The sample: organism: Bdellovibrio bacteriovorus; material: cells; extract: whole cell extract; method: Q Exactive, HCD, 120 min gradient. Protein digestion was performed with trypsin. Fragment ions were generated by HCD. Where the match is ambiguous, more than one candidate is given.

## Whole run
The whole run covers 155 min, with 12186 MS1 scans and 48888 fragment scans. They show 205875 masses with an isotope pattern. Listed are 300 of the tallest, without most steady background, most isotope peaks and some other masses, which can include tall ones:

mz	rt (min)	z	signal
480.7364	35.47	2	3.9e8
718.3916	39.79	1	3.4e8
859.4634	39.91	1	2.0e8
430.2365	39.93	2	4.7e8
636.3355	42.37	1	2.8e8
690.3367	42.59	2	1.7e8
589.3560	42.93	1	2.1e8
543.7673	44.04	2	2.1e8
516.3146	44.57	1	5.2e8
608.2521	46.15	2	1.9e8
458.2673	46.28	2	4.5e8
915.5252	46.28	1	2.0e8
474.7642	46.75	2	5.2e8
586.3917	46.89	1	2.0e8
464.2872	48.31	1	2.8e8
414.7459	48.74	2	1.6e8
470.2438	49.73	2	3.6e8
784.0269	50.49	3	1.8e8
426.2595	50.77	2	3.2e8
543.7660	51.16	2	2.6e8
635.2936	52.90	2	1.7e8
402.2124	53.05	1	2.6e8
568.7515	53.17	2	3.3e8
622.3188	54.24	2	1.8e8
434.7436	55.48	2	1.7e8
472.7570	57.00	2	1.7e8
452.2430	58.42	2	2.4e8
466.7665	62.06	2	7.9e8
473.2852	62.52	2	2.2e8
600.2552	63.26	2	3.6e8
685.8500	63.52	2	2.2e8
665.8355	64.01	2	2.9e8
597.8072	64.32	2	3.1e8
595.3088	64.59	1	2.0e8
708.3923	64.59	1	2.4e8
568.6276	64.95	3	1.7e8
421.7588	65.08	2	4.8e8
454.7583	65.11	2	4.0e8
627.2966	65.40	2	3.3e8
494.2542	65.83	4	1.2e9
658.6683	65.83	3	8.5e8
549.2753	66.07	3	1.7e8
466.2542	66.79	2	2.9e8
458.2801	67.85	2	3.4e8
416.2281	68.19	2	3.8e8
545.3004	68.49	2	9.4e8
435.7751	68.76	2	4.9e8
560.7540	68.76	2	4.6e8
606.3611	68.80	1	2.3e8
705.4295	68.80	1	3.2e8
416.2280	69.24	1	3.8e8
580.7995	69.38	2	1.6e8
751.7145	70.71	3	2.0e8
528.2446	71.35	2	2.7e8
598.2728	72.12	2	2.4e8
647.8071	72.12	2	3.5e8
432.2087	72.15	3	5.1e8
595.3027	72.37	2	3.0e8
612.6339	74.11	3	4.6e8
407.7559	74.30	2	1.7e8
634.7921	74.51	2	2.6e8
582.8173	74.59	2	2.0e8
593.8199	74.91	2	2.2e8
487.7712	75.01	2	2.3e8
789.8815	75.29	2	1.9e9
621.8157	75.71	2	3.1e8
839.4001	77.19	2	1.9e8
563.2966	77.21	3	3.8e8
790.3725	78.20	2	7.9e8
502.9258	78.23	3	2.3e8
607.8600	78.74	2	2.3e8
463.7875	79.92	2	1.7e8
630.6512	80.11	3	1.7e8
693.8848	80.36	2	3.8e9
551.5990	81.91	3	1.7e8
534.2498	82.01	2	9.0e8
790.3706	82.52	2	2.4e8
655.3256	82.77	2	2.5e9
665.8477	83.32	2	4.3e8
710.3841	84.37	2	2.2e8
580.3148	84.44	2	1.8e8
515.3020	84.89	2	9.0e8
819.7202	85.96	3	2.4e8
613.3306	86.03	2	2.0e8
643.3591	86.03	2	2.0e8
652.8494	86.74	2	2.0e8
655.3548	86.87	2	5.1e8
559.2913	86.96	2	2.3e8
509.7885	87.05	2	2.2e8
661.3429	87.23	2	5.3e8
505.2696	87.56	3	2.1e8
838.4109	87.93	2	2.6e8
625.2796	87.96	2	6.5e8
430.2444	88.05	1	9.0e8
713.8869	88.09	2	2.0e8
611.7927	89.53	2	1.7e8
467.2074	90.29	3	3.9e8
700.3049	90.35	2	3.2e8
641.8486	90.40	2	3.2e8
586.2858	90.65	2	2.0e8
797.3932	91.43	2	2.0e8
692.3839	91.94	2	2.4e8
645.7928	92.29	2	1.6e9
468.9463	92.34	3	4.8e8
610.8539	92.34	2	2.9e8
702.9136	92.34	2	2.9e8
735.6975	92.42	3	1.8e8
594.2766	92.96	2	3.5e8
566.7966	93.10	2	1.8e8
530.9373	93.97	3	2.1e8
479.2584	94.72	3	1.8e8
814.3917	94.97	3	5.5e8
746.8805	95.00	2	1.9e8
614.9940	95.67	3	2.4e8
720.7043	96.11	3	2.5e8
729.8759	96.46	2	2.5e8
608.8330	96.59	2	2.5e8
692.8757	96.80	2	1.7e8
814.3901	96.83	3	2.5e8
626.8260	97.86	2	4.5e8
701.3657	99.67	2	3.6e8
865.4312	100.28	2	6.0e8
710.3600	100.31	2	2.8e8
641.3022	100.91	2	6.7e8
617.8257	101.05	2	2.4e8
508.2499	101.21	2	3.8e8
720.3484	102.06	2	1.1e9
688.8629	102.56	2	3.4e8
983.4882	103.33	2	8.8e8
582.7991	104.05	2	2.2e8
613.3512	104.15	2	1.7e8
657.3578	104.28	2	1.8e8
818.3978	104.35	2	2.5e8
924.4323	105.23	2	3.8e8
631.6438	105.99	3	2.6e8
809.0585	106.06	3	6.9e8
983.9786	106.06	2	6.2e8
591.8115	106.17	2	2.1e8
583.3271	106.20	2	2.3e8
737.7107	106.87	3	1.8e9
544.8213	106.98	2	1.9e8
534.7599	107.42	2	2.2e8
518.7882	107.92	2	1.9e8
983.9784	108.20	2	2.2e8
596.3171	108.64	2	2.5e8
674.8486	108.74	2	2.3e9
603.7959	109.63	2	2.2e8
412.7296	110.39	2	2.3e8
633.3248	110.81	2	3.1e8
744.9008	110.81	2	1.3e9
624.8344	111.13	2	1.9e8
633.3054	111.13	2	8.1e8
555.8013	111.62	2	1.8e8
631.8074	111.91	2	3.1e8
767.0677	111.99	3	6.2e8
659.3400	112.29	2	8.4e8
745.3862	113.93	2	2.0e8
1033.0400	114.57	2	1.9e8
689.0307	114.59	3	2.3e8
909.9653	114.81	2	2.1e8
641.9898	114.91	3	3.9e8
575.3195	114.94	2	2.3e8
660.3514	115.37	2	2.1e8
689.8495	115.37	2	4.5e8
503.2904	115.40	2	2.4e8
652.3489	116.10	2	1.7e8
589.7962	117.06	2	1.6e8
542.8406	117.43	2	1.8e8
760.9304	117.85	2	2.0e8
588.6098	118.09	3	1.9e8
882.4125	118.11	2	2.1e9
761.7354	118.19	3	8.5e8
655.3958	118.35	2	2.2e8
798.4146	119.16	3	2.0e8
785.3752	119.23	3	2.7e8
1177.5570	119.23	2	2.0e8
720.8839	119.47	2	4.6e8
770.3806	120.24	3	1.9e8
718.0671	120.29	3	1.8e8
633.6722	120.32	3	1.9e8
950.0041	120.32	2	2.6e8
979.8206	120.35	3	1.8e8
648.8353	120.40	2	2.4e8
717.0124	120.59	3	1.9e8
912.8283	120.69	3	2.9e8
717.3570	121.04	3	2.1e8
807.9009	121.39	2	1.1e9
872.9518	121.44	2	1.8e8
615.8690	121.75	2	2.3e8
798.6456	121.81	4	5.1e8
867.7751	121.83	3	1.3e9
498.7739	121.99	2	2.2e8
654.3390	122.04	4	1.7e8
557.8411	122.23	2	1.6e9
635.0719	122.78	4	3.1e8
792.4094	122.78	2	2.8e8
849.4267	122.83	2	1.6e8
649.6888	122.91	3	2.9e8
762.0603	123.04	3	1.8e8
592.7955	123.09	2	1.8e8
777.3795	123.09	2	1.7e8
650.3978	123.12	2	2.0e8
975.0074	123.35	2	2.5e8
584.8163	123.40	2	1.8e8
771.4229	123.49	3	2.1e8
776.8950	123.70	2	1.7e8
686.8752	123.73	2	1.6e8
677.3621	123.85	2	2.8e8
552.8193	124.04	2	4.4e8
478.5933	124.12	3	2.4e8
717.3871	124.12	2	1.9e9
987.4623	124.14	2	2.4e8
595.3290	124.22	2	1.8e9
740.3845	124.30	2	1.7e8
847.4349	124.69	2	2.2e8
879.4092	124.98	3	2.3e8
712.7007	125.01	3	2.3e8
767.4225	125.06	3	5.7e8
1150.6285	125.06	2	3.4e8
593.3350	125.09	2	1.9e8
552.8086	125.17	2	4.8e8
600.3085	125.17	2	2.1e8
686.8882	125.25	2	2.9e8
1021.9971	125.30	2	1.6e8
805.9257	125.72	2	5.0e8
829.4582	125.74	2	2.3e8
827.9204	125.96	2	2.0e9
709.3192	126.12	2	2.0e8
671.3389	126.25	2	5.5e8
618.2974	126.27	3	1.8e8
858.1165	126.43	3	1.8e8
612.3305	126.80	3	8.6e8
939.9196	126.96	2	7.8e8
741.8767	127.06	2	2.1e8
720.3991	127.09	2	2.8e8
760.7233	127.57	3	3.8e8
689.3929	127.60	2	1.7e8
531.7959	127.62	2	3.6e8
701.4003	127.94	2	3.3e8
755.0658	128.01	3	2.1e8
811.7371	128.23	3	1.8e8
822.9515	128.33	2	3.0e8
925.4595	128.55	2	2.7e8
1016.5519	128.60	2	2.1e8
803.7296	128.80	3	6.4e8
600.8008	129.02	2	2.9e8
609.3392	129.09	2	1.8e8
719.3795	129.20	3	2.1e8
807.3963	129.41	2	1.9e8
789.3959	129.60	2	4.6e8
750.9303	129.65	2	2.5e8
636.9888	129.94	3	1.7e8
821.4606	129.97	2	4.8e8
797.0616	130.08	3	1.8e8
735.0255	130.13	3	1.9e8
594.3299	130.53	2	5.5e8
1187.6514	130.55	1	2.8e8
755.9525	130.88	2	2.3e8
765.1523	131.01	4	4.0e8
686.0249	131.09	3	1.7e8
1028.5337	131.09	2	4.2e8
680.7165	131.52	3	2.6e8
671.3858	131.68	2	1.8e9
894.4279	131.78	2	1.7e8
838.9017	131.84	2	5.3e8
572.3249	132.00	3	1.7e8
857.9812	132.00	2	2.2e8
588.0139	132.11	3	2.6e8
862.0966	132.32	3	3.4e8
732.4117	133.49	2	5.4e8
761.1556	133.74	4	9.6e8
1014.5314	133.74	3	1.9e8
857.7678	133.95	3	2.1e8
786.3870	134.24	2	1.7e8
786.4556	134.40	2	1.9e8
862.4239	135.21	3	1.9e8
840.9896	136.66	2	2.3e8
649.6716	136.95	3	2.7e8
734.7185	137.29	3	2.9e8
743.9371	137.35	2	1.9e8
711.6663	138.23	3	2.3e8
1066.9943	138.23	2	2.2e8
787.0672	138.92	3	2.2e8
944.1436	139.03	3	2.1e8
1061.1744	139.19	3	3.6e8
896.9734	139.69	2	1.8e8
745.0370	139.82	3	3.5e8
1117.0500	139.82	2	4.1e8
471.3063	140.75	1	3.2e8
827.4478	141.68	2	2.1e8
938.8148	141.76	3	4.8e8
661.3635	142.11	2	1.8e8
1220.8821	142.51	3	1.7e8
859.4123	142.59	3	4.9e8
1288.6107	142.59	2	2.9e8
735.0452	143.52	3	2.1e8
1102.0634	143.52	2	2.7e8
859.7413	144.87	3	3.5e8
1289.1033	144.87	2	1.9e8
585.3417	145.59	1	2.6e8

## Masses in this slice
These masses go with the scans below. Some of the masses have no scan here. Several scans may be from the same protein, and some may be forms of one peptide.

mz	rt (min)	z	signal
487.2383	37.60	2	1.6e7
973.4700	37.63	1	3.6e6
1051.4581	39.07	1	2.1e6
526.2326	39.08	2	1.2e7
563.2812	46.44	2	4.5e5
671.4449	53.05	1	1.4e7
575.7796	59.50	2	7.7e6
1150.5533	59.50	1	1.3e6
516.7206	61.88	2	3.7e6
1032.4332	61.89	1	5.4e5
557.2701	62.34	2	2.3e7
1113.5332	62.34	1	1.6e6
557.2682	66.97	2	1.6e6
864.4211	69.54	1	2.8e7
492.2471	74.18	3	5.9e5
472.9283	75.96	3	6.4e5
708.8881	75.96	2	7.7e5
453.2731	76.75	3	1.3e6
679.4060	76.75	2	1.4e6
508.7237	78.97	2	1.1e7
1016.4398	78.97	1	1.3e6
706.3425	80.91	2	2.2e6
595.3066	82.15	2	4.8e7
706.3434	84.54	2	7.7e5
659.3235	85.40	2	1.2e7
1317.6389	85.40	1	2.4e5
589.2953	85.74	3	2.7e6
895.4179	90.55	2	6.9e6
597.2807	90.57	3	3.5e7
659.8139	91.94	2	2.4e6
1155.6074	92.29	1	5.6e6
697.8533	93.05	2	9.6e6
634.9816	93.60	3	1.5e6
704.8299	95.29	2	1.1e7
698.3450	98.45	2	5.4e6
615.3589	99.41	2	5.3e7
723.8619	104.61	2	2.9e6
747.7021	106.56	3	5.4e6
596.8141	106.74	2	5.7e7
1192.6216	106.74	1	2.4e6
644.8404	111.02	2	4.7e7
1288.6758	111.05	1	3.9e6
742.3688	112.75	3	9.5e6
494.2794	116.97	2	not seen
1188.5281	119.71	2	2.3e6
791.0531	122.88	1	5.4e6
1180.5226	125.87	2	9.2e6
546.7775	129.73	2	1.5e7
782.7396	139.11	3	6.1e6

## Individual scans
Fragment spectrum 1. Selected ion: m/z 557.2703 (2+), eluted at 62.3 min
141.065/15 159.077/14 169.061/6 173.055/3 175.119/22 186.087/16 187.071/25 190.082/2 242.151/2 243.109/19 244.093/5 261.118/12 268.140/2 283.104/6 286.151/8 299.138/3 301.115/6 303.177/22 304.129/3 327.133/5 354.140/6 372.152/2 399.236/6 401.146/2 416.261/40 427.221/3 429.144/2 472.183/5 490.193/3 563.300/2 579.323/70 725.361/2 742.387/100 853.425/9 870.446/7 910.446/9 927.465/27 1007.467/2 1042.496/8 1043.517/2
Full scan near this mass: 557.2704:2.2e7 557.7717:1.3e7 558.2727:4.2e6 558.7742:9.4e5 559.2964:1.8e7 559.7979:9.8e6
Assignments:
  175.12 y1
  303.18 y2
  416.26 y3
  579.32 y4
  742.39 y5
  870.45 y6
  927.47 y7
  1042.50 y8
  187.07 b2
  244.09 b3
  372.15 b4
  286.15 y2-NH3
  399.24 y3-NH3
  725.36 y5-NH3
  853.43 y6-NH3
  910.45 y7-NH3
  169.06 b2-H2O
  354.14 b4-H2O
  159.08 a2
  173.06 internal DG
  186.09 internal GQ
  242.15 internal LQ
  299.14 internal YY-CO
  301.12 internal DGQ
  327.13 internal YY
Candidate peptides:
1) ADGQYYLQR 0.99

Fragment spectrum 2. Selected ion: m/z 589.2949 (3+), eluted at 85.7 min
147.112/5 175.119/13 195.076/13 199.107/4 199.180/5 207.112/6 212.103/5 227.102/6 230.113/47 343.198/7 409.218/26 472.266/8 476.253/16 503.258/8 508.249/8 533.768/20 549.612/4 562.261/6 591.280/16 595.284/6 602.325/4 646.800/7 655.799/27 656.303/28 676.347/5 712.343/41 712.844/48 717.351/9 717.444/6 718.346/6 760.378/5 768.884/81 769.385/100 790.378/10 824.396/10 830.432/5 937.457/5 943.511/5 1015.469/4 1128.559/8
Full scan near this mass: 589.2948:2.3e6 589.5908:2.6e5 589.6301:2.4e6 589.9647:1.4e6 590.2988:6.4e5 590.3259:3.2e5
Assignments:
  175.12 y1
  409.22 y3
  595.28 y5
  476.25 y8 2+
  533.77 y9 2+
  591.28 y10 2+
  655.80 y11 2+
  712.34 y12 2+
  768.88 y13 2+
  230.11 b2
  343.20 b3
  646.80 y11-H2O 2+
  760.38 y13-NH3 2+
  824.40 y14-NH3 2+
  212.10 b2-H2O
  656.30 y11 2+ 13C
  712.84 y12 2+ 13C
  769.39 y13 2+ 13C
Candidate peptides:
1) TQLLEDDSLRADYAR 0.99
Likely also present: LHGAEPANFLDVGGGANK [z=3] - y1 147.11, y6 503.26, b5 508.25, y7 602.33, y8 717.35, b8 790.38, y9 830.43, b9 937.46

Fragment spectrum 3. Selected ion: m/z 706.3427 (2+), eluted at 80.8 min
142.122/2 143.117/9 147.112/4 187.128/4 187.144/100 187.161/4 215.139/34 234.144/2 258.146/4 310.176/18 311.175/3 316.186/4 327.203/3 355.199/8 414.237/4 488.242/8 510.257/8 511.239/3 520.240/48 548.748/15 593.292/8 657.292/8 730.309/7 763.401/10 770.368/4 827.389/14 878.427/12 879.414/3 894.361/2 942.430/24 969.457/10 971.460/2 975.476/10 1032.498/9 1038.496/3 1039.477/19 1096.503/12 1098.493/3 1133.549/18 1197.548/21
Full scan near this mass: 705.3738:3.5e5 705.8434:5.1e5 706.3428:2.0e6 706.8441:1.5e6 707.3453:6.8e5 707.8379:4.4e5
Assignments:
  147.11 y1
  310.18 y2
  510.26 y4
  657.29 y5
  770.37 y6
  827.39 y7
  942.43 y8
  1039.48 y9
  520.24 y9 2+
  1096.50 y10
  548.75 y10 2+
  1197.55 y11
  215.14 b2
  316.19 b3
  593.29 y5-CH4SO
  763.40 y7-CH4SO
  878.43 y8-CH4SO
  975.48 y9-CH4SO
  488.24 y9-CH4SO 2+
  511.24 y9-H2O 2+
  1032.50 y10-CH4SO
  1133.55 y11-CH4SO
  355.20 b4-H2O
  187.14 a2
Candidate peptides:
1) TITGPN[+0.9840]GLM[+15.9949]AEYK 0.99

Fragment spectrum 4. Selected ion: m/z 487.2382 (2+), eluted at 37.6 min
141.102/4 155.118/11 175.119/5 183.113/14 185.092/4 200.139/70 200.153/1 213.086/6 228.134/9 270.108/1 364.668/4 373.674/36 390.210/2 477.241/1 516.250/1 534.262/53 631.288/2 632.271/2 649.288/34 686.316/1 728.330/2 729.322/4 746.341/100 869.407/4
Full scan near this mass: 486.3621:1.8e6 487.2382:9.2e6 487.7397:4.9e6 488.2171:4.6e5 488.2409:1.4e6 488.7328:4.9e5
Assignments:
  175.12 y1
  390.21 y3
  477.24 y4
  534.26 y5
  649.29 y6
  746.34 y7
  373.67 y7 2+
  228.13 b2
  516.25 y5-H2O
  728.33 y7-H2O
  364.67 y7-H2O 2+
  200.14 a2
  185.09 internal PD-CO
  213.09 internal PD
  270.11 internal PDG
Candidate peptides:
1) NLPDGSSQR 0.99

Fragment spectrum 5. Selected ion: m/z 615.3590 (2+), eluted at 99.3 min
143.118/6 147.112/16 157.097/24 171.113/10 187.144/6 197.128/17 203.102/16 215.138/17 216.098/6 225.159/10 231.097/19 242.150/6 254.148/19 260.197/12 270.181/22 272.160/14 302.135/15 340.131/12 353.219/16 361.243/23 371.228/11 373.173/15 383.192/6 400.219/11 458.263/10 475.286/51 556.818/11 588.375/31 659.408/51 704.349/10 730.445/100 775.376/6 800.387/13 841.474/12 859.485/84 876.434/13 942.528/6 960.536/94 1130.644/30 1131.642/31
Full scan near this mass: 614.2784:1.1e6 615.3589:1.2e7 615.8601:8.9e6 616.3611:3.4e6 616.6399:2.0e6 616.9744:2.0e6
Assignments:
  147.11 y1
  260.20 y2
  361.24 y3
  475.29 y4
  588.38 y5
  659.41 y6
  730.45 y7
  859.49 y8
  960.54 y9
  1130.64 y11
  157.10 b2
  270.18 b3
  371.23 b4
  458.26 y4-NH3
  841.47 y8-H2O
  942.53 y9-H2O
  556.82 y11-H2O 2+
  353.22 b4-H2O
  143.12 internal GL-CO
  171.11 internal GL
  187.14 internal LT-CO
  197.13 internal LT-H2O
  203.10 internal TE-CO
  215.14 internal LT
  216.10 internal NT
  231.10 internal TE
  254.15 internal GLT-H2O
  272.16 internal GLT
  302.14 internal TEA
  373.17 internal TEAA
  400.22 internal AINT
  1131.64 y11 13C
Candidate peptides:
1) VGLTEAAINTLK 0.95

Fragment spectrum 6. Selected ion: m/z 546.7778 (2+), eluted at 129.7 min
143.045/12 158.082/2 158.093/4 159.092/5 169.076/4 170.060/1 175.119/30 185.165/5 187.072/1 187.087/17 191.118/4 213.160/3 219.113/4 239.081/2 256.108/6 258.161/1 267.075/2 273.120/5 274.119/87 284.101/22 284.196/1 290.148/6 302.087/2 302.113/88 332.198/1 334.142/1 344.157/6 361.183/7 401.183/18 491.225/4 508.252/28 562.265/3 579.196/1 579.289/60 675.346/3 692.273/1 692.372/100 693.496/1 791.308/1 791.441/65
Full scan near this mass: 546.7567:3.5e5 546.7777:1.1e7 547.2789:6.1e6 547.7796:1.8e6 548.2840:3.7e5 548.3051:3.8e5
Assignments:
  175.12 y1
  290.15 y2
  361.18 y3
  508.25 y4
  579.29 y5
  692.37 y6
  791.44 y7
  302.11 b2
  401.18 b3
  158.09 y1-NH3
  273.12 y2-NH3
  344.16 y3-NH3
  491.23 y4-NH3
  562.27 y5-NH3
  675.35 y6-NH3
  284.10 b2-H2O
  274.12 a2
  185.17 internal VL-CO
  187.07 internal AD
  191.12 internal AF-CO
  213.16 internal VL
  219.11 internal AF
  284.20 internal VLA
  332.20 internal LAF
  334.14 internal FAD
  159.09 imm(W)
Candidate peptides:
1) DWVLAFADR 0.99

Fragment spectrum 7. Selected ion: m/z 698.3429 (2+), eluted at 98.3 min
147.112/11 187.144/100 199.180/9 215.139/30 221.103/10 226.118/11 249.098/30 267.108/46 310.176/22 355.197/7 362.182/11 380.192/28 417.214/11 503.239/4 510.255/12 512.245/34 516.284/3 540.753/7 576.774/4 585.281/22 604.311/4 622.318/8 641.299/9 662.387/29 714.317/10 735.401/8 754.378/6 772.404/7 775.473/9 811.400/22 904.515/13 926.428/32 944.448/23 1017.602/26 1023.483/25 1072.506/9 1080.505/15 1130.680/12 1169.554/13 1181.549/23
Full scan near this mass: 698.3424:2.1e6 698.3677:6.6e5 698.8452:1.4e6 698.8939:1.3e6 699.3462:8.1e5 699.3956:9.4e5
Against scan 3, this peptide measures about 16.00 Da lighter. Shared peaks include scan 3's b2, y1, y2 and y4. Shifted by that mass: scan 3's y5 to 641.30, y6 to 754.38, y7 to 811.40, y8 to 926.43, y9 to 1023.48.
Assignments:
  147.11 y1
  310.18 y2
  510.26 y4
  641.30 y5
  754.38 y6
  811.40 y7
  926.43 y8
  1023.48 y9
  512.25 y9 2+
  1080.51 y10
  540.75 y10 2+
  1181.55 y11
  215.14 b2
  585.28 b6
  503.24 y9-H2O 2+
  355.20 b4-H2O
  187.14 a2
Candidate peptides:
1) TITGPN[+0.9840]GLMAEYK 0.99

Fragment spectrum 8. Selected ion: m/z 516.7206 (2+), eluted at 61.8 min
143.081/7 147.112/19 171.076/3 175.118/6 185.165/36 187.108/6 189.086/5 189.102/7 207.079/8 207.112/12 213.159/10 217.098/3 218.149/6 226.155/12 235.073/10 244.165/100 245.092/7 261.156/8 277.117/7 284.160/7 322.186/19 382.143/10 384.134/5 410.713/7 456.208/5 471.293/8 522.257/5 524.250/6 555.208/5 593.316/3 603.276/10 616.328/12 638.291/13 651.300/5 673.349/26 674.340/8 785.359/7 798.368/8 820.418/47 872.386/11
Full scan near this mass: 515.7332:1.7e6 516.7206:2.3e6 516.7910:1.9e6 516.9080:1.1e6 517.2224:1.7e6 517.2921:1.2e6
Assignments:
  147.11 y1
  244.17 y2
  522.26 y4
  651.30 y5
  798.37 y6
  235.07 b2
  382.14 b3
  226.16 y2-H2O
  171.08 b2-CH4SO
  207.08 a2
  555.21 internal FEYD
Candidate peptides:
1) M[+15.9949]SFEYDPK 0.98

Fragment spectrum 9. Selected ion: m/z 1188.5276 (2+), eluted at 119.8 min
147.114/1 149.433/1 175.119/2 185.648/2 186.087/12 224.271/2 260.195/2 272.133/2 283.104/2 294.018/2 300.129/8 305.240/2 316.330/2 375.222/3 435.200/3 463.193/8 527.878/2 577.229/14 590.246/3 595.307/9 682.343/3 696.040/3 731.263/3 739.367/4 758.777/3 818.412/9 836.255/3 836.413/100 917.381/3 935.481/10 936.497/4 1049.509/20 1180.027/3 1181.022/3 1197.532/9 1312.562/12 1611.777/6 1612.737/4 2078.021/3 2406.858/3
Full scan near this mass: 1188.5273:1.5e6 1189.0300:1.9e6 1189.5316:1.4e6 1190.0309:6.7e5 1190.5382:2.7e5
Assignments:
  147.11 y1
  260.20 y2
  375.22 y3
  595.31 y5
  682.34 y6
  739.37 y7
  836.41 y8
  935.48 y9
  1197.53 y11
  1312.56 y12
  186.09 b2
  300.13 b3
  463.19 b4
  818.41 y8-H2O
  283.10 b3-NH3
  272.13 a3
  435.20 a4
  1180.03 parent-NH3 2+
Candidate peptides:
1) NANYSNTWIDM[+15.9949]DVPGSGYDLK 0.99

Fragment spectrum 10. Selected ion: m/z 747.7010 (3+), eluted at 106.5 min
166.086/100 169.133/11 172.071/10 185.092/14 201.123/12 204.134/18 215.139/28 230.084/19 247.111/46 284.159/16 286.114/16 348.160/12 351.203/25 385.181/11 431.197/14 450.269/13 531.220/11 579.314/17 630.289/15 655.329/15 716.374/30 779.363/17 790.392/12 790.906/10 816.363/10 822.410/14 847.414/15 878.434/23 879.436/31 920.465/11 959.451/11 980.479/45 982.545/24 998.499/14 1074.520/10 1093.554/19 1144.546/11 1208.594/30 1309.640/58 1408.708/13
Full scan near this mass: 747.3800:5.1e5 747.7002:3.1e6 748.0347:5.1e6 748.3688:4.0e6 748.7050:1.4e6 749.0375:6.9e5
Assignments:
  204.13 y2
  351.20 y3
  450.27 y4
  579.31 y5
  716.37 y6
  879.44 y7
  980.48 y8
  1208.59 y10
  1309.64 y11
  655.33 y11 2+
  1408.71 y12
  790.39 y14 2+
  847.41 y15 2+
  247.11 b2
  348.16 b3
  284.16 b3-CH4SO
  431.20 b4-H2O
  816.36 b8-NH3
  172.07 internal NG
  201.12 internal TV
  215.14 internal IT
  286.11 internal NGN
  385.18 internal VNGN
  531.22 internal TYHE
Candidate peptides:
1) VM[+15.9949]TTVNGNVTDITYHEVFGK 0.99

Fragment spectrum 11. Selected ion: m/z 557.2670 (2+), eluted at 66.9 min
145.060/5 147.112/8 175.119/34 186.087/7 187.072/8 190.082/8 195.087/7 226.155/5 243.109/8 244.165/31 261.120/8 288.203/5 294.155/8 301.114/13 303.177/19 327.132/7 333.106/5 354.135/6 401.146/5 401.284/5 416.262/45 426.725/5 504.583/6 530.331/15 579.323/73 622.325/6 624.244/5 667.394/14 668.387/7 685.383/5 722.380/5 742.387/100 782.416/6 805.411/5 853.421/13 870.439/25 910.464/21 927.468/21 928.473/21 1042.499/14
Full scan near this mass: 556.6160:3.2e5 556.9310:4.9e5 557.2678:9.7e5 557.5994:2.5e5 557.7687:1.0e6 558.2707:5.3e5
Same precursor as scan 1, but 5 min later. Shared peaks include scan 1's y1, y2, y3, y4, y5, y6, y7 and y8.
Assignments:
  175.12 y1
  303.18 y2
  416.26 y3
  579.32 y4
  742.39 y5
  870.44 y6
  927.47 y7
  1042.50 y8
  187.07 b2
  853.42 y6-NH3
  186.09 internal GQ
  301.11 internal DGQ
  327.13 internal YY
  928.47 y7 13C
Candidate peptides:
1) ADGQYYLQR 0.90
Likely also present: VGHMGYIQDHELIR [z=3] - y2 288.20, b3 294.16, y3 401.28, y4 530.33, y6 782.42

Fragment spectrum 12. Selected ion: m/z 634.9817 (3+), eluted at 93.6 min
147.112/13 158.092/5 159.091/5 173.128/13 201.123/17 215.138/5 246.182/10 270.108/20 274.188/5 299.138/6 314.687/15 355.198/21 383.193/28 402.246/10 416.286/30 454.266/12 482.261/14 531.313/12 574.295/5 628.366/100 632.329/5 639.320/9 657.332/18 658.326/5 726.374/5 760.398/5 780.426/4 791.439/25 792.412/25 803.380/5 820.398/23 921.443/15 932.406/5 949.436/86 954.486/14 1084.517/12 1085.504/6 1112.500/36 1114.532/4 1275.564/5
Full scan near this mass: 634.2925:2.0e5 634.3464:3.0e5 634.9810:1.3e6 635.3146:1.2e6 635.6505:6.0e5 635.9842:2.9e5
Assignments:
  147.11 y1
  246.18 y2
  416.29 y4
  531.31 y5
  628.37 y6
  314.69 y6 2+
  954.49 y8
  657.33 b6
  820.40 b7
  949.44 b8
  1112.50 b9
  1275.56 b10
  639.32 b6-H2O
  932.41 b8-NH3
  158.09 a2
  921.44 a8
  173.13 internal IS-CO
  201.12 internal IS
  270.11 internal PDG
  383.19 internal PDGL
  482.26 internal PDGLV
Candidate peptides:
1) NADRISYEYYPDGLVK 0.99

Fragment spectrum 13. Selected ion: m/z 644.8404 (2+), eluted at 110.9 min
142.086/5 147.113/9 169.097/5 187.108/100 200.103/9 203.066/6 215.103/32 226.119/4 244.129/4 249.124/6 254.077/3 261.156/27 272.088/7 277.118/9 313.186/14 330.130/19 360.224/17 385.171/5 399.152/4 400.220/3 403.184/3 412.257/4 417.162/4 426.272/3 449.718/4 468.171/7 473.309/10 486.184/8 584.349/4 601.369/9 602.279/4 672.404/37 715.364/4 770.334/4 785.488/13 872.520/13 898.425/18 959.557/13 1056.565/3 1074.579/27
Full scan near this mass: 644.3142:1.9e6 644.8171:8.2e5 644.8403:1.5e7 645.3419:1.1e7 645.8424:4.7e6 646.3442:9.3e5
Assignments:
  147.11 y1
  261.16 y2
  360.22 y3
  473.31 y4
  601.37 y5
  672.40 y6
  785.49 y7
  872.52 y8
  959.56 y9
  1074.58 y10
  215.10 b2
  330.13 b3
  417.16 b4
  244.13 y2-NH3
  1056.57 y10-H2O
  399.15 b4-H2O
  486.18 b5-H2O
  187.11 a2
  200.10 internal AQ
  203.07 internal DS
  313.19 internal IAQ
  400.22 internal SIAQ
  403.18 internal DSSI
  412.26 internal AQIV
  426.27 internal IAQI
Candidate peptides:
1) DVDSSIAQIVNK 0.99

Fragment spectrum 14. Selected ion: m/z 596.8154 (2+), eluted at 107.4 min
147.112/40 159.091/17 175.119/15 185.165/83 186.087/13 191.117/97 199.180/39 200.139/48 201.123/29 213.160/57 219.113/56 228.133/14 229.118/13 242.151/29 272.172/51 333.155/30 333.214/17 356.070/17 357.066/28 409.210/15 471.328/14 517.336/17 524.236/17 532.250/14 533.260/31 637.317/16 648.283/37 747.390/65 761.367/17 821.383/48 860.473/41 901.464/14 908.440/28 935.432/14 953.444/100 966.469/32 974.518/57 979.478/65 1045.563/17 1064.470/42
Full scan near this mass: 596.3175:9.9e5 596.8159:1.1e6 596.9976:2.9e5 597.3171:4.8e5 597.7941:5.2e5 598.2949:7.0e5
Assignments:
  147.11 y1
  333.21 y3
  517.34 y5
  747.39 y7
  860.47 y8
  974.52 y9
  1045.56 y10
  219.11 b2
  333.16 b3
  191.12 a2
Candidate peptides:
1) FANLDDLASVK 0.99

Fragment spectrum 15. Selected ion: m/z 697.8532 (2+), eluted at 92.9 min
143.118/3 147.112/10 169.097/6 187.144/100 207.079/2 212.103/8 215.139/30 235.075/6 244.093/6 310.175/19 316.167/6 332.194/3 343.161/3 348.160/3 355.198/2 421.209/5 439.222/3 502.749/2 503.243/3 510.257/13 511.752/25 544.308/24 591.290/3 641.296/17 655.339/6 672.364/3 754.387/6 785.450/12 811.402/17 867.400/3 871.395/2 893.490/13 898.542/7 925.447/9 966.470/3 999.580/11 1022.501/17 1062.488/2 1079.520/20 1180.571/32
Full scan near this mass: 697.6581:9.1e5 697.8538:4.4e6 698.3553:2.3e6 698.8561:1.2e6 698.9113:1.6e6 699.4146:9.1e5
Compared with scan 7, the neutral mass is about 0.98 Da lighter. The peaks in common include scan 7's b2, y1, y2, y4, y5, y6 and y7. Shifted by that mass, divided by the ion's charge: that scan's y8 to 925.45, y9 to 1022.50, y9 2+ to 511.75, y10 to 1079.52, y11 to 1180.57.
Assignments:
  147.11 y1
  310.18 y2
  439.22 y3
  510.26 y4
  641.30 y5
  754.39 y6
  811.40 y7
  925.45 y8
  1022.50 y9
  511.75 y9 2+
  1079.52 y10
  1180.57 y11
  215.14 b2
  421.21 y3-H2O
  502.75 y9-H2O 2+
  503.24 y9-NH3 2+
  1062.49 y10-NH3
  355.20 b4-H2O
  187.14 a2
  212.10 internal PN
  316.17 internal LMA
Candidate peptides:
1) TITGPNGLMAEYK 0.99

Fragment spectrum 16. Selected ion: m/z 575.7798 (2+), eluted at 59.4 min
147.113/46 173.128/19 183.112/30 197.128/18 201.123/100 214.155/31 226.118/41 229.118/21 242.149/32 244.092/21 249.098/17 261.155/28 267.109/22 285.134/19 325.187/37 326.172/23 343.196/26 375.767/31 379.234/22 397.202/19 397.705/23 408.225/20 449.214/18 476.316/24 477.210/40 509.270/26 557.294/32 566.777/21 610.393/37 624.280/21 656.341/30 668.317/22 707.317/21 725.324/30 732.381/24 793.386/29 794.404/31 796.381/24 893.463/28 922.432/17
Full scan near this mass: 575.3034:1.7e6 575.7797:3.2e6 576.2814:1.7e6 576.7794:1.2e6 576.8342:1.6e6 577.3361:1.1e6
Assignments:
  147.11 y1
  261.16 y2
  408.23 y3
  509.27 y4
  656.34 y5
  397.20 y6 2+
  922.43 y7
  229.12 b2
  477.21 b4-H2O
  624.28 b5-H2O
  725.32 b6-H2O
  201.12 a2
  566.78 parent-H2O 2+
  249.10 internal EH-H2O
  267.11 internal EH
  285.13 internal HF
Candidate peptides:
1) EVEHFTFNK 0.99

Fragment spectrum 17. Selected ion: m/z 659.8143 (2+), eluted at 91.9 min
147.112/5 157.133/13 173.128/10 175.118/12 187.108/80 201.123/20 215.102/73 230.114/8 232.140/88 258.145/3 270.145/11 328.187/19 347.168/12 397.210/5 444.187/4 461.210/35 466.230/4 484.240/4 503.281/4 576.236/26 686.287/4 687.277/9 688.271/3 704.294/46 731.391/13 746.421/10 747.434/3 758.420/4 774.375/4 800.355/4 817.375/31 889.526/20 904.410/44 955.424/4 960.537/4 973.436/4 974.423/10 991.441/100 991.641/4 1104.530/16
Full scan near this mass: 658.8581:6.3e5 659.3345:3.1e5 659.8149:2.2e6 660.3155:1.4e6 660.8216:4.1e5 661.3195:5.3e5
Assignments:
  175.12 y1
  232.14 y2
  347.17 y3
  461.21 y4
  576.24 y5
  704.29 y6
  817.38 y7
  904.41 y8
  991.44 y9
  1104.53 y10
  215.10 b2
  328.19 b3
  444.19 y4-NH3
  686.29 y6-H2O
  800.36 y7-NH3
  973.44 y9-H2O
  974.42 y9-NH3
  397.21 b4-H2O
  484.24 b5-H2O
  187.11 a2
  173.13 internal IS-CO
  201.12 internal IS
Candidate peptides:
1) DVISSLQDNN[+0.9840]GR 0.99

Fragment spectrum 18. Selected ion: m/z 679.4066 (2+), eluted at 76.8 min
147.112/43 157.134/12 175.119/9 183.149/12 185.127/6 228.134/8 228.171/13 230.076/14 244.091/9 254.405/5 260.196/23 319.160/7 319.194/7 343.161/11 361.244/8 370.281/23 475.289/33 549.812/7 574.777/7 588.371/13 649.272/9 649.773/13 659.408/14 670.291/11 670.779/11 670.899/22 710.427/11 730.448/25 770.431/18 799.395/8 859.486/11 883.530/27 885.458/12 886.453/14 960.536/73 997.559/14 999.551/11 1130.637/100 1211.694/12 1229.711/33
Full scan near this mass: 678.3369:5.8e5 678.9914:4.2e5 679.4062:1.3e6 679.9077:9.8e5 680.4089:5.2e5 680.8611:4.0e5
Relative to scan 5, this peptide measures about 128.10 Da heavier. The peaks in common include scan 5's y3, y4, y5, y6, y7, y8, y9 and y11.
Assignments:
  147.11 y1
  260.20 y2
  361.24 y3
  475.29 y4
  588.37 y5
  659.41 y6
  730.45 y7
  859.49 y8
  960.54 y9
  1130.64 y11
  1229.71 y12
  228.17 b2
  770.43 b8
  883.53 b9
  997.56 b10
  549.81 b11 2+
  1211.69 b12
  670.90 parent-NH3 2+
  157.13 internal AI-CO
  185.13 internal AI
  228.13 internal IN
Candidate peptides:
1) KVGLTEAAINTLK 0.99

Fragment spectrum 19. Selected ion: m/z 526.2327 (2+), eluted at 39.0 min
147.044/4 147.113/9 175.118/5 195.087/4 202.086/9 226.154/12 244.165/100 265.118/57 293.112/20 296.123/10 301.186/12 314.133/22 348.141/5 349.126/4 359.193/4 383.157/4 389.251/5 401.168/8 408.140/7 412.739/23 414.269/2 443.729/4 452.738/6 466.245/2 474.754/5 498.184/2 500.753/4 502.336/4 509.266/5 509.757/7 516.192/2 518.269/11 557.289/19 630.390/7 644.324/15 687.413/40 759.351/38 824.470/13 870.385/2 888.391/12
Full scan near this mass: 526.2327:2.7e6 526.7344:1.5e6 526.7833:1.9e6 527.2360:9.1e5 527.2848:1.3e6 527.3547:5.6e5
Assignments:
  147.11 y1
  244.17 y2
  359.19 y3
  557.29 y5
  644.32 y6
  759.35 y7
  888.39 y8
  293.11 b2
  408.14 b3
  226.15 y2-H2O
  870.39 y8-H2O
  265.12 a2
  296.12 internal PTD-H2O
  314.13 internal PTD
  401.17 internal DSPT
Candidate peptides:
1) YEDSPTDPK 0.99
Likely also present: NNHGQITIR [z=2] - y1 175.12, y3 389.25, y4 502.34, y5 630.39, y6 687.41, y7 824.47

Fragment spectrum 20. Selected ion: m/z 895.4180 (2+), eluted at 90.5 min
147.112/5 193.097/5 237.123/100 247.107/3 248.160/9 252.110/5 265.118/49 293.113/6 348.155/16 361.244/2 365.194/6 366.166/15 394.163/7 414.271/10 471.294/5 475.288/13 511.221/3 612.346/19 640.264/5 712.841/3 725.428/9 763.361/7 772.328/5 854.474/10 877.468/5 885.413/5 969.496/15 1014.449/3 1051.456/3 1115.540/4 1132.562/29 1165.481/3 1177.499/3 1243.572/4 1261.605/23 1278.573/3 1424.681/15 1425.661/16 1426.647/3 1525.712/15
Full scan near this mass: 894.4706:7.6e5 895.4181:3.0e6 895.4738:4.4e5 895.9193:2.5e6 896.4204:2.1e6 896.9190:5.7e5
Assignments:
  147.11 y1
  248.16 y2
  361.24 y3
  475.29 y4
  612.35 y5
  725.43 y6
  854.47 y7
  969.50 y8
  1132.56 y9
  1261.61 y10
  1424.68 y11
  712.84 y11 2+
  1525.71 y12
  763.36 y12 2+
  265.12 b2
  366.17 b3
  1115.54 y9-NH3
  247.11 b2-H2O
  348.16 b3-H2O
  511.22 b4-H2O
  640.26 b5-H2O
  237.12 a2
  252.11 internal HN
  293.11 internal YE
  365.19 internal LHN
  394.16 internal TYE
Candidate peptides:
1) TYTYEYDELHNLTK 0.99

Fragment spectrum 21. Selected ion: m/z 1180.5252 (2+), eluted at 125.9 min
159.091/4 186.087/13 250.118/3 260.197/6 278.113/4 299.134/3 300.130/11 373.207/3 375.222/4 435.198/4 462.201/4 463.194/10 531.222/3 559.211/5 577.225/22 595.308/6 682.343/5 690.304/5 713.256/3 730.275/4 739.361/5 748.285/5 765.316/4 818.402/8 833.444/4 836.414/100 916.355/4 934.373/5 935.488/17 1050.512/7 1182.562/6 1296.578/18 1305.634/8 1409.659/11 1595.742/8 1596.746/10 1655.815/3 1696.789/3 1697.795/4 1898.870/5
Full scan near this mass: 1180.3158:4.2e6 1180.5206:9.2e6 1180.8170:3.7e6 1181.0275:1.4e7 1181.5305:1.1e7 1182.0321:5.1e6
Relative to scan 9, this peptide measures about 16.00 Da lighter. Recurring here: scan 9's b4, y2, y3, y5, y6, y7, y8 and y9. Shifted by that mass: scan 9's y12 to 1296.58.
Assignments:
  260.20 y2
  375.22 y3
  595.31 y5
  682.34 y6
  739.36 y7
  836.41 y8
  935.49 y9
  1050.51 y10
  1296.58 y12
  1409.66 y13
  1595.74 y14
  1696.79 y15
  186.09 b2
  300.13 b3
  463.19 b4
  765.32 b7
  818.40 y8-H2O
  748.29 b7-NH3
  934.37 b8-NH3
  435.20 a4
  250.12 internal NY-CO
  278.11 internal NY
  299.13 internal PGSG
  462.20 internal PGSGY
  577.23 internal PGSGYD
  159.09 imm(W)
  1596.75 y14 13C
  1697.80 y15 13C
Candidate peptides:
1) NANYSNTWIDMDVPGSGYDLK 0.99

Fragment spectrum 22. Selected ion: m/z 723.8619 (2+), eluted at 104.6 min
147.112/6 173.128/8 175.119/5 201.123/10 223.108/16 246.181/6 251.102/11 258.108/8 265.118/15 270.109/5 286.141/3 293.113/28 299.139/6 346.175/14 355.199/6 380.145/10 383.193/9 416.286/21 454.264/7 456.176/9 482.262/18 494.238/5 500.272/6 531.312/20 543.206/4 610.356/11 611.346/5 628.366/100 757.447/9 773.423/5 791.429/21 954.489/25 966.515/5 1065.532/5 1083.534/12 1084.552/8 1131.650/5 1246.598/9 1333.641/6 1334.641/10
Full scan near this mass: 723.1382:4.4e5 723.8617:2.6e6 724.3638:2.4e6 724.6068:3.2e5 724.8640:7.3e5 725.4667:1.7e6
Against scan 12, the neutral mass is about 456.21 Da lighter. Shared peaks include scan 12's y1, y2, y4, y5, y6 and y8. Shifted by that mass: scan 12's b6 to 201.12 (b2 here).
Assignments:
  147.11 y1
  246.18 y2
  416.29 y4
  531.31 y5
  628.37 y6
  791.43 y7
  954.49 y8
  1083.53 y9
  1246.60 y10
  1333.64 y11
  201.12 b2
  610.36 y6-H2O
  773.42 y7-H2O
  1065.53 y9-H2O
  346.18 b3-H2O
  173.13 a2
  223.11 internal SY-CO
  251.10 internal SY
  265.12 internal YE-CO
  270.11 internal PDG
  286.14 internal DGL
  293.11 internal YE
  380.15 internal SYE
  383.19 internal PDGL
  456.18 internal YEY
  482.26 internal PDGLV
  543.21 internal SYEY
  1334.64 y11 13C
Candidate peptides:
1) ISYEYYPDGLVK 0.99

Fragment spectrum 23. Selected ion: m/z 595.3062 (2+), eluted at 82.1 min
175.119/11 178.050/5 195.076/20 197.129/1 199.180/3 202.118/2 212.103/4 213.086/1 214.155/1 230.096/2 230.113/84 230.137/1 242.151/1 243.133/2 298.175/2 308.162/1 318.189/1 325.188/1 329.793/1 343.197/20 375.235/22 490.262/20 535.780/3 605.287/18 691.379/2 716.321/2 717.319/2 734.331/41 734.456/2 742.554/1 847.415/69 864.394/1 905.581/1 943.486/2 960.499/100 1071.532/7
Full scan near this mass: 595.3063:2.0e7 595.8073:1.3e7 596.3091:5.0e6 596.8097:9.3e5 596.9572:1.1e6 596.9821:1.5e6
Compared with scan 2, the neutral mass is about 576.27 Da lighter. Recurring here: that scan's b2, b3 and y1.
Assignments:
  175.12 y1
  375.24 y3
  490.26 y4
  605.29 y5
  734.33 y6
  847.42 y7
  960.50 y8
  230.11 b2
  343.20 b3
  716.32 y6-H2O
  1071.53 y9-NH3
  535.78 y9-H2O 2+
  212.10 b2-H2O
  213.09 b2-NH3
  325.19 b3-H2O
  202.12 a2
  214.16 internal QL-CO
  242.15 internal QL
  243.13 internal LE
Candidate peptides:
1) TQLLEDDSLR 0.99

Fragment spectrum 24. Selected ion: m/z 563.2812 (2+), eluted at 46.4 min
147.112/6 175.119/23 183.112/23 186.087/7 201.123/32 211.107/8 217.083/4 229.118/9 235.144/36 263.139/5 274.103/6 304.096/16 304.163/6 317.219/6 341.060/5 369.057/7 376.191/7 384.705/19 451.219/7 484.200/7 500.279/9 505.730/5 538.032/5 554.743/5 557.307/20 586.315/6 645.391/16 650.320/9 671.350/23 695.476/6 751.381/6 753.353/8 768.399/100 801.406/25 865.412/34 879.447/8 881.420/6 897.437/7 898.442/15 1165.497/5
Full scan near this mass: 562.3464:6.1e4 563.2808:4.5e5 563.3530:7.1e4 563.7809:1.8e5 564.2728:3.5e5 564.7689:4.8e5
Assignments:
  147.11 y1
  768.40 y6
  384.71 y6 2+
  897.44 y7
  229.12 b2
  865.41 b7
  751.38 y6-NH3
  376.19 y6-NH3 2+
  211.11 b2-H2O
  201.12 a2
Candidate peptides:
1) EVENFVFNK 0.25

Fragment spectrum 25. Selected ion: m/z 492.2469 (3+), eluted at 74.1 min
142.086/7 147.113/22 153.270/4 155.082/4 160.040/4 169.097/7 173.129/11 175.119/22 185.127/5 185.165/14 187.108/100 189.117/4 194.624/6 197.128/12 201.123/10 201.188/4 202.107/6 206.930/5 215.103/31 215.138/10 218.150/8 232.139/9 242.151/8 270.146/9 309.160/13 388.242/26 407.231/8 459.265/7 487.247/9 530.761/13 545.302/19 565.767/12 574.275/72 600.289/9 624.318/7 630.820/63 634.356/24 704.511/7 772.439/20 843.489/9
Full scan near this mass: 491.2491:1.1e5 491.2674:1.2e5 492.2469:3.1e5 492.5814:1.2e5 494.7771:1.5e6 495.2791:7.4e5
Compared with scan 17, the neutral mass is about 156.10 Da heavier. Recurring here: scan 17's b2 and y1. Moved by the same mass: that scan's y2 to 388.24 (y3 here).
Assignments:
  175.12 y1
  388.24 y3
  194.62 y3 2+
  309.16 y5 2+
  487.25 y8 2+
  530.76 y9 2+
  574.28 y10 2+
  630.82 y11 2+
  215.10 b2
  600.29 y5-NH3
  565.77 y10-NH3 2+
  187.11 a2
  173.13 internal IS-CO
  201.12 internal IS
  242.15 internal LQ
Candidate peptides:
1) DVISSLQDNN[+0.9840]GRR 0.98

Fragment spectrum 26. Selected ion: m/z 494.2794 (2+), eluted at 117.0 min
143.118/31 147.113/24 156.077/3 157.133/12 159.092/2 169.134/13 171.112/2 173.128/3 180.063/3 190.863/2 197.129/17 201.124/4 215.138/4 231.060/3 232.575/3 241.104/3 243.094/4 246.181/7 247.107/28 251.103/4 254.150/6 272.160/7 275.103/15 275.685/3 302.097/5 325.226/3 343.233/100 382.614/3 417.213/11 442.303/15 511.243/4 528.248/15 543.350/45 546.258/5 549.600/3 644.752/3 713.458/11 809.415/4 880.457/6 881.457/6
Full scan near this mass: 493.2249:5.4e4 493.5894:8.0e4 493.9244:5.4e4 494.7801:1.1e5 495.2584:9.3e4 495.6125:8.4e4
Assignments:
  147.11 y1
  246.18 y2
  343.23 y3
  442.30 y4
  543.35 y5
  713.46 y7
  275.10 b2
  546.26 b5
  325.23 y3-H2O
  528.25 b5-H2O
  247.11 a2
  143.12 internal GI-CO
  169.13 internal VP-CO
  171.11 internal GI
  173.13 internal TV-CO
  197.13 internal VP
  201.12 internal TV
  215.14 internal IT
  254.15 internal GIT-H2O
  272.16 internal GIT
Candidate peptides:
1) [-17.0265]-QYGITVPVK 0.99

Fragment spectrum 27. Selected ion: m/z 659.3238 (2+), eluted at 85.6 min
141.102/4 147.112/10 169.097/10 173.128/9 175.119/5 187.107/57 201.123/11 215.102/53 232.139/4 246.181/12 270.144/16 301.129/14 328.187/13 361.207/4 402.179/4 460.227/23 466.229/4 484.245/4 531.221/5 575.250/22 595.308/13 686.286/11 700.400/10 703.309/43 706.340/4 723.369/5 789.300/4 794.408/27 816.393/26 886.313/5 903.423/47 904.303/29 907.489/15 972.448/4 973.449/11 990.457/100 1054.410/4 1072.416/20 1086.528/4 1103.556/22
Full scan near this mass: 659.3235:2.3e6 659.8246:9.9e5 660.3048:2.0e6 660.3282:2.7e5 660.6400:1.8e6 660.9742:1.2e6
Compared with scan 17, this peptide measures about 0.98 Da lighter. Recurring here: scan 17's b2, b3, y1 and y2. Shifted by that mass: that scan's y4 to 460.23, y5 to 575.25, y6 to 703.31, y7 to 816.39, y8 to 903.42.
Assignments:
  175.12 y1
  232.14 y2
  460.23 y4
  575.25 y5
  703.31 y6
  816.39 y7
  903.42 y8
  990.46 y9
  215.10 b2
  328.19 b3
  686.29 y6-NH3
  187.11 a2
  173.13 internal IS-CO
  201.12 internal IS
Candidate peptides:
1) DVISSLQDNNGR 0.99
Likely also present: YHTEEEDPALAQSFDVK [z=3] - y1 147.11, y2 246.18, b2 301.13, y3 361.21, b3 402.18, b4 531.22, y5 595.31, y6 723.37, b6 789.30, y8 907.49, b9 1072.42

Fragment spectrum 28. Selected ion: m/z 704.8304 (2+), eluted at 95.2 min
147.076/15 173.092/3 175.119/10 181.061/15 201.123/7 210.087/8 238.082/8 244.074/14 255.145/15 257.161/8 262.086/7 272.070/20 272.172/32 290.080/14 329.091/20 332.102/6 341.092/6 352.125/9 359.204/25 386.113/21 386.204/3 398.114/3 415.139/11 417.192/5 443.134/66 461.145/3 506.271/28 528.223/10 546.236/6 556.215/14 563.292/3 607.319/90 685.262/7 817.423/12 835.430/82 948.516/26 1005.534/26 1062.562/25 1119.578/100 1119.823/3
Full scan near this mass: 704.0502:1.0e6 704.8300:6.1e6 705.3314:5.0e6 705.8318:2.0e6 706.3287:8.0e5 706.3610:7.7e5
Assignments:
  175.12 y1
  272.17 y2
  359.20 y3
  506.27 y4
  607.32 y5
  835.43 y7
  948.52 y8
  1005.53 y9
  1062.56 y10
  1119.58 y11
  290.08 b2
  461.15 b5
  255.15 y2-NH3
  817.42 y7-H2O
  272.07 b2-H2O
  329.09 b3-H2O
  386.11 b4-H2O
  443.13 b5-H2O
  556.22 b6-H2O
  685.26 b7-H2O
  262.09 a2
  201.12 internal VT
  332.10 internal C[+57.0215]GGG
Candidate peptides:
1) EC[+57.0215]GGGLEVTFSPR 0.99

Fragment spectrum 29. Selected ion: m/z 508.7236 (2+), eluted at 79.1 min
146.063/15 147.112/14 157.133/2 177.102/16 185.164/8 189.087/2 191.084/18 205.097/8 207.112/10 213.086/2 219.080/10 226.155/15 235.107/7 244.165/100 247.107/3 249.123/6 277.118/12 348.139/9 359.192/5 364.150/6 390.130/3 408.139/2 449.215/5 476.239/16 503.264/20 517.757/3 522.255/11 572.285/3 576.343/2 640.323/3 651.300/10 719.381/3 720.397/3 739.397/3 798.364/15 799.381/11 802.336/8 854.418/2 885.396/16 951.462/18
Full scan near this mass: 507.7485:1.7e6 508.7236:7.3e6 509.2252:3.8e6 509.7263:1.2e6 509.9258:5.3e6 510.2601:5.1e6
Compared with scan 8, this peptide measures about 15.99 Da lighter. The peaks in common include that scan's y1, y2, y4, y5 and y6. Shifted by that mass: that scan's b2 to 219.08.
Assignments:
  147.11 y1
  244.17 y2
  359.19 y3
  522.26 y4
  651.30 y5
  798.36 y6
  885.40 y7
  219.08 b2
  226.16 y2-H2O
  348.14 b3-H2O
  191.08 a2
  207.11 internal SF-CO
  213.09 internal DP
  235.11 internal SF
  249.12 internal FE-CO
  277.12 internal FE
  364.15 internal SFE
  390.13 internal EYD-H2O
  408.14 internal EYD
Candidate peptides:
1) MSFEYDPK 0.99

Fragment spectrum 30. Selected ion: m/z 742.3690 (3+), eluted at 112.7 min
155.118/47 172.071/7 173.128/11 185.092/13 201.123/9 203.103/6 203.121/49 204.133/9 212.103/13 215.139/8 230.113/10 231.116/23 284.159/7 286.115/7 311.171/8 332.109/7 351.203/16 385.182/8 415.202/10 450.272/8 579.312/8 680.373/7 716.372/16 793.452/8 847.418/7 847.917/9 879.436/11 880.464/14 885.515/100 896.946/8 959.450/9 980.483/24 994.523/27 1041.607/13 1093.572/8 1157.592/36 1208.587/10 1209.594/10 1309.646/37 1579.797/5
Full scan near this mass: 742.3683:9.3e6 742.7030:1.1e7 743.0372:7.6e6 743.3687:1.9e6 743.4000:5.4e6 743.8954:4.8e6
Against scan 10, this peptide measures about 16.00 Da lighter. Recurring here: that scan's y4, y5, y6, y7, y8, y10, y11 and y15 2+. Moved by the same mass: that scan's b2 to 231.12.
Assignments:
  204.13 y2
  351.20 y3
  450.27 y4
  579.31 y5
  716.37 y6
  879.44 y7
  980.48 y8
  1093.57 y9
  1208.59 y10
  1309.65 y11
  847.42 y15 2+
  896.95 y16 2+
  231.12 b2
  415.20 b4-H2O
  203.12 a2
  286.12 internal NGN
  385.18 internal VNGN
  847.92 y15 2+ 13C
  1209.59 y10 13C
Candidate peptides:
1) VMTTVNGNVTDITYHEVFGK 0.99

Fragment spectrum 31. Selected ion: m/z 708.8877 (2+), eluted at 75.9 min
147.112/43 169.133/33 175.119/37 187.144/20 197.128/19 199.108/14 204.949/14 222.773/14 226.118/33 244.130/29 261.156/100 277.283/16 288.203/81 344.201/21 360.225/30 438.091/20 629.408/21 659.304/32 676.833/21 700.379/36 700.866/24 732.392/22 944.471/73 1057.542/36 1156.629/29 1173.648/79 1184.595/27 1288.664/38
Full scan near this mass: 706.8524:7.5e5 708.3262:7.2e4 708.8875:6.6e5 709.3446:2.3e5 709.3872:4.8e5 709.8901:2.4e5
Relative to scan 13, this peptide measures about 128.09 Da heavier. The peaks in common include scan 13's y1, y2 and y3.
Assignments:
  147.11 y1
  261.16 y2
  360.23 y3
  1173.65 y11
  1288.66 y12
  244.13 b2
  944.47 b9
  1057.54 b10
  1156.63 b11
  226.12 b2-H2O
  700.38 parent-NH3 2+
Candidate peptides:
1) KDVDSSIAQIVNK 0.99

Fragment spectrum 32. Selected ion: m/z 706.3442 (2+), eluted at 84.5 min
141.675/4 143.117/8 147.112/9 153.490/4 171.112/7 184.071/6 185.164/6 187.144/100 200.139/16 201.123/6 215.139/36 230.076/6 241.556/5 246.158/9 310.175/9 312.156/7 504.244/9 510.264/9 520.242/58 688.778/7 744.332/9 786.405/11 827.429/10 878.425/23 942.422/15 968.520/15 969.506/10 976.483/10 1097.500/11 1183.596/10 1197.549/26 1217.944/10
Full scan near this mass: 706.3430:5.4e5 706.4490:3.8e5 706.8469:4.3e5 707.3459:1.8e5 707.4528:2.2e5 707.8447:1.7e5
Same precursor as scan 3, but 4 min later. The peaks in common include that scan's b2, y1, y2, y8, y9 2+ and y11.
Assignments:
  147.11 y1
  310.18 y2
  942.42 y8
  520.24 y9 2+
  1197.55 y11
  215.14 b2
  878.43 y8-CH4SO
  187.14 a2
  143.12 internal GL-CO
  171.11 internal GL
Candidate peptides:
1) TITGPN[+0.9840]GLM[+15.9949]AEYK 0.90

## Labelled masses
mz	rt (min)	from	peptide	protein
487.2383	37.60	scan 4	NLPDGSSQR	Similar to cell wall-associated protein wapA (Q6MRH5)
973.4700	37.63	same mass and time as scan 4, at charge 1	NLPDGSSQR	Similar to cell wall-associated protein wapA (Q6MRH5)
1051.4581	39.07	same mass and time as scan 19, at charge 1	YEDSPTDPK	Similar to cell wall-associated protein wapA (Q6MRH5)
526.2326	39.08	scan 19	YEDSPTDPK	Similar to cell wall-associated protein wapA (Q6MRH5)
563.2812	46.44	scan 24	EVENFVFNK (only a guess)	a variant or close relative of Similar to cell wall-associated protein wapA (Q6MRH5), if the peptide is right
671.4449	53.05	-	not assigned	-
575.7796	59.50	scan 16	EVEHFTFNK	Similar to cell wall-associated protein wapA (Q6MRH5)
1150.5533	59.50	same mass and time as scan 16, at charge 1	EVEHFTFNK	Similar to cell wall-associated protein wapA (Q6MRH5)
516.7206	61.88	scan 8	M[+15.9949]SFEYDPK	Similar to cell wall-associated protein wapA (Q6MRH5)
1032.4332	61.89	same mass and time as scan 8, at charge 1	M[+15.9949]SFEYDPK	Similar to cell wall-associated protein wapA (Q6MRH5)
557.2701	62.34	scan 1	ADGQYYLQR	Similar to cell wall-associated protein wapA (Q6MRH5)
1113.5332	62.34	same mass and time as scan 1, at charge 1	ADGQYYLQR	Similar to cell wall-associated protein wapA (Q6MRH5)
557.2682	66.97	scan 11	ADGQYYLQR	Similar to cell wall-associated protein wapA (Q6MRH5)
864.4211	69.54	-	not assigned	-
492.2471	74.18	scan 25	DVISSLQDNN[+0.9840]GRR	Similar to cell wall-associated protein wapA (Q6MRH5)
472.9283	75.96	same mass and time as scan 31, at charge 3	KDVDSSIAQIVNK	Similar to cell wall-associated protein wapA (Q6MRH5)
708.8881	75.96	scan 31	KDVDSSIAQIVNK	Similar to cell wall-associated protein wapA (Q6MRH5)
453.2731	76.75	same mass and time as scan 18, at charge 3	KVGLTEAAINTLK	Similar to cell wall-associated protein wapA (Q6MRH5)
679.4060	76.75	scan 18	KVGLTEAAINTLK	Similar to cell wall-associated protein wapA (Q6MRH5)
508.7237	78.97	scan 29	MSFEYDPK	Similar to cell wall-associated protein wapA (Q6MRH5)
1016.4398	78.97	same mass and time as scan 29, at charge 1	MSFEYDPK	Similar to cell wall-associated protein wapA (Q6MRH5)
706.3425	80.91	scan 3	TITGPN[+0.9840]GLM[+15.9949]AEYK	Similar to cell wall-associated protein wapA (Q6MRH5)
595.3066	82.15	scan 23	TQLLEDDSLR	Similar to cell wall-associated protein wapA (Q6MRH5)
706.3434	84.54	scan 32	TITGPN[+0.9840]GLM[+15.9949]AEYK	Similar to cell wall-associated protein wapA (Q6MRH5)
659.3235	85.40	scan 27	DVISSLQDNNGR	Similar to cell wall-associated protein wapA (Q6MRH5)
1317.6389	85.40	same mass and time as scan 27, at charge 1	DVISSLQDNNGR	Similar to cell wall-associated protein wapA (Q6MRH5)
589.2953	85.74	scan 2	TQLLEDDSLRADYAR	Similar to cell wall-associated protein wapA (Q6MRH5)
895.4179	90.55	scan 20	TYTYEYDELHNLTK	Similar to cell wall-associated protein wapA (Q6MRH5)
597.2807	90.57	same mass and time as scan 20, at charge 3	TYTYEYDELHNLTK	Similar to cell wall-associated protein wapA (Q6MRH5)
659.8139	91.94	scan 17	DVISSLQDNN[+0.9840]GR	Similar to cell wall-associated protein wapA (Q6MRH5)
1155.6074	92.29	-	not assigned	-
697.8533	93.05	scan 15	TITGPNGLMAEYK	Similar to cell wall-associated protein wapA (Q6MRH5)
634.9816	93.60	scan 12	NADRISYEYYPDGLVK	Similar to cell wall-associated protein wapA (Q6MRH5)
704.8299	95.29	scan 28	EC[+57.0215]GGGLEVTFSPR	Similar to cell wall-associated protein wapA (Q6MRH5)
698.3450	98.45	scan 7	TITGPN[+0.9840]GLMAEYK	Similar to cell wall-associated protein wapA (Q6MRH5)
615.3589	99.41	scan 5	VGLTEAAINTLK	Similar to cell wall-associated protein wapA (Q6MRH5)
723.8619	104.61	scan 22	ISYEYYPDGLVK	Similar to cell wall-associated protein wapA (Q6MRH5)
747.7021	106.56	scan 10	VM[+15.9949]TTVNGNVTDITYHEVFGK	Similar to cell wall-associated protein wapA (Q6MRH5)
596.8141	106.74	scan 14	FANLDDLASVK	Similar to cell wall-associated protein wapA (Q6MRH5)
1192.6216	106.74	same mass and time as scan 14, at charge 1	FANLDDLASVK	Similar to cell wall-associated protein wapA (Q6MRH5)
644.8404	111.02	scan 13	DVDSSIAQIVNK	Similar to cell wall-associated protein wapA (Q6MRH5)
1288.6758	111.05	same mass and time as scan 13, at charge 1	DVDSSIAQIVNK	Similar to cell wall-associated protein wapA (Q6MRH5)
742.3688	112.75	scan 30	VMTTVNGNVTDITYHEVFGK	Similar to cell wall-associated protein wapA (Q6MRH5)
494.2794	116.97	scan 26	[-17.0265]-QYGITVPVK	Similar to cell wall-associated protein wapA (Q6MRH5)
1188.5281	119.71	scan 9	NANYSNTWIDM[+15.9949]DVPGSGYDLK	Similar to cell wall-associated protein wapA (Q6MRH5)
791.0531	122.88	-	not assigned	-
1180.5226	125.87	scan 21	NANYSNTWIDMDVPGSGYDLK	Similar to cell wall-associated protein wapA (Q6MRH5)
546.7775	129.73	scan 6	DWVLAFADR	Similar to cell wall-associated protein wapA (Q6MRH5)
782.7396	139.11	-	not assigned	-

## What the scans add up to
- Scans 1, 2, 3, 4, 5, 6, 7, 8, 9, 10, 11, 12, 13, 14, 15, 16, 17, 18, 19, 20, 21, 22, 23, 25, 26, 27, 28, 29, 30, 31 and 32: 23 peptides of Similar to cell wall-associated protein wapA (Bd0109, Q6MRH5). These scans cover residues 24-44, 83-95, 100-112, 118-154, 165-173, 179-187, 212-224, 237-260, 266-279, 297-305, 314-322, 351-379, 386-401 and 410-417 of its 550 residues. Scan 24 may belong here too.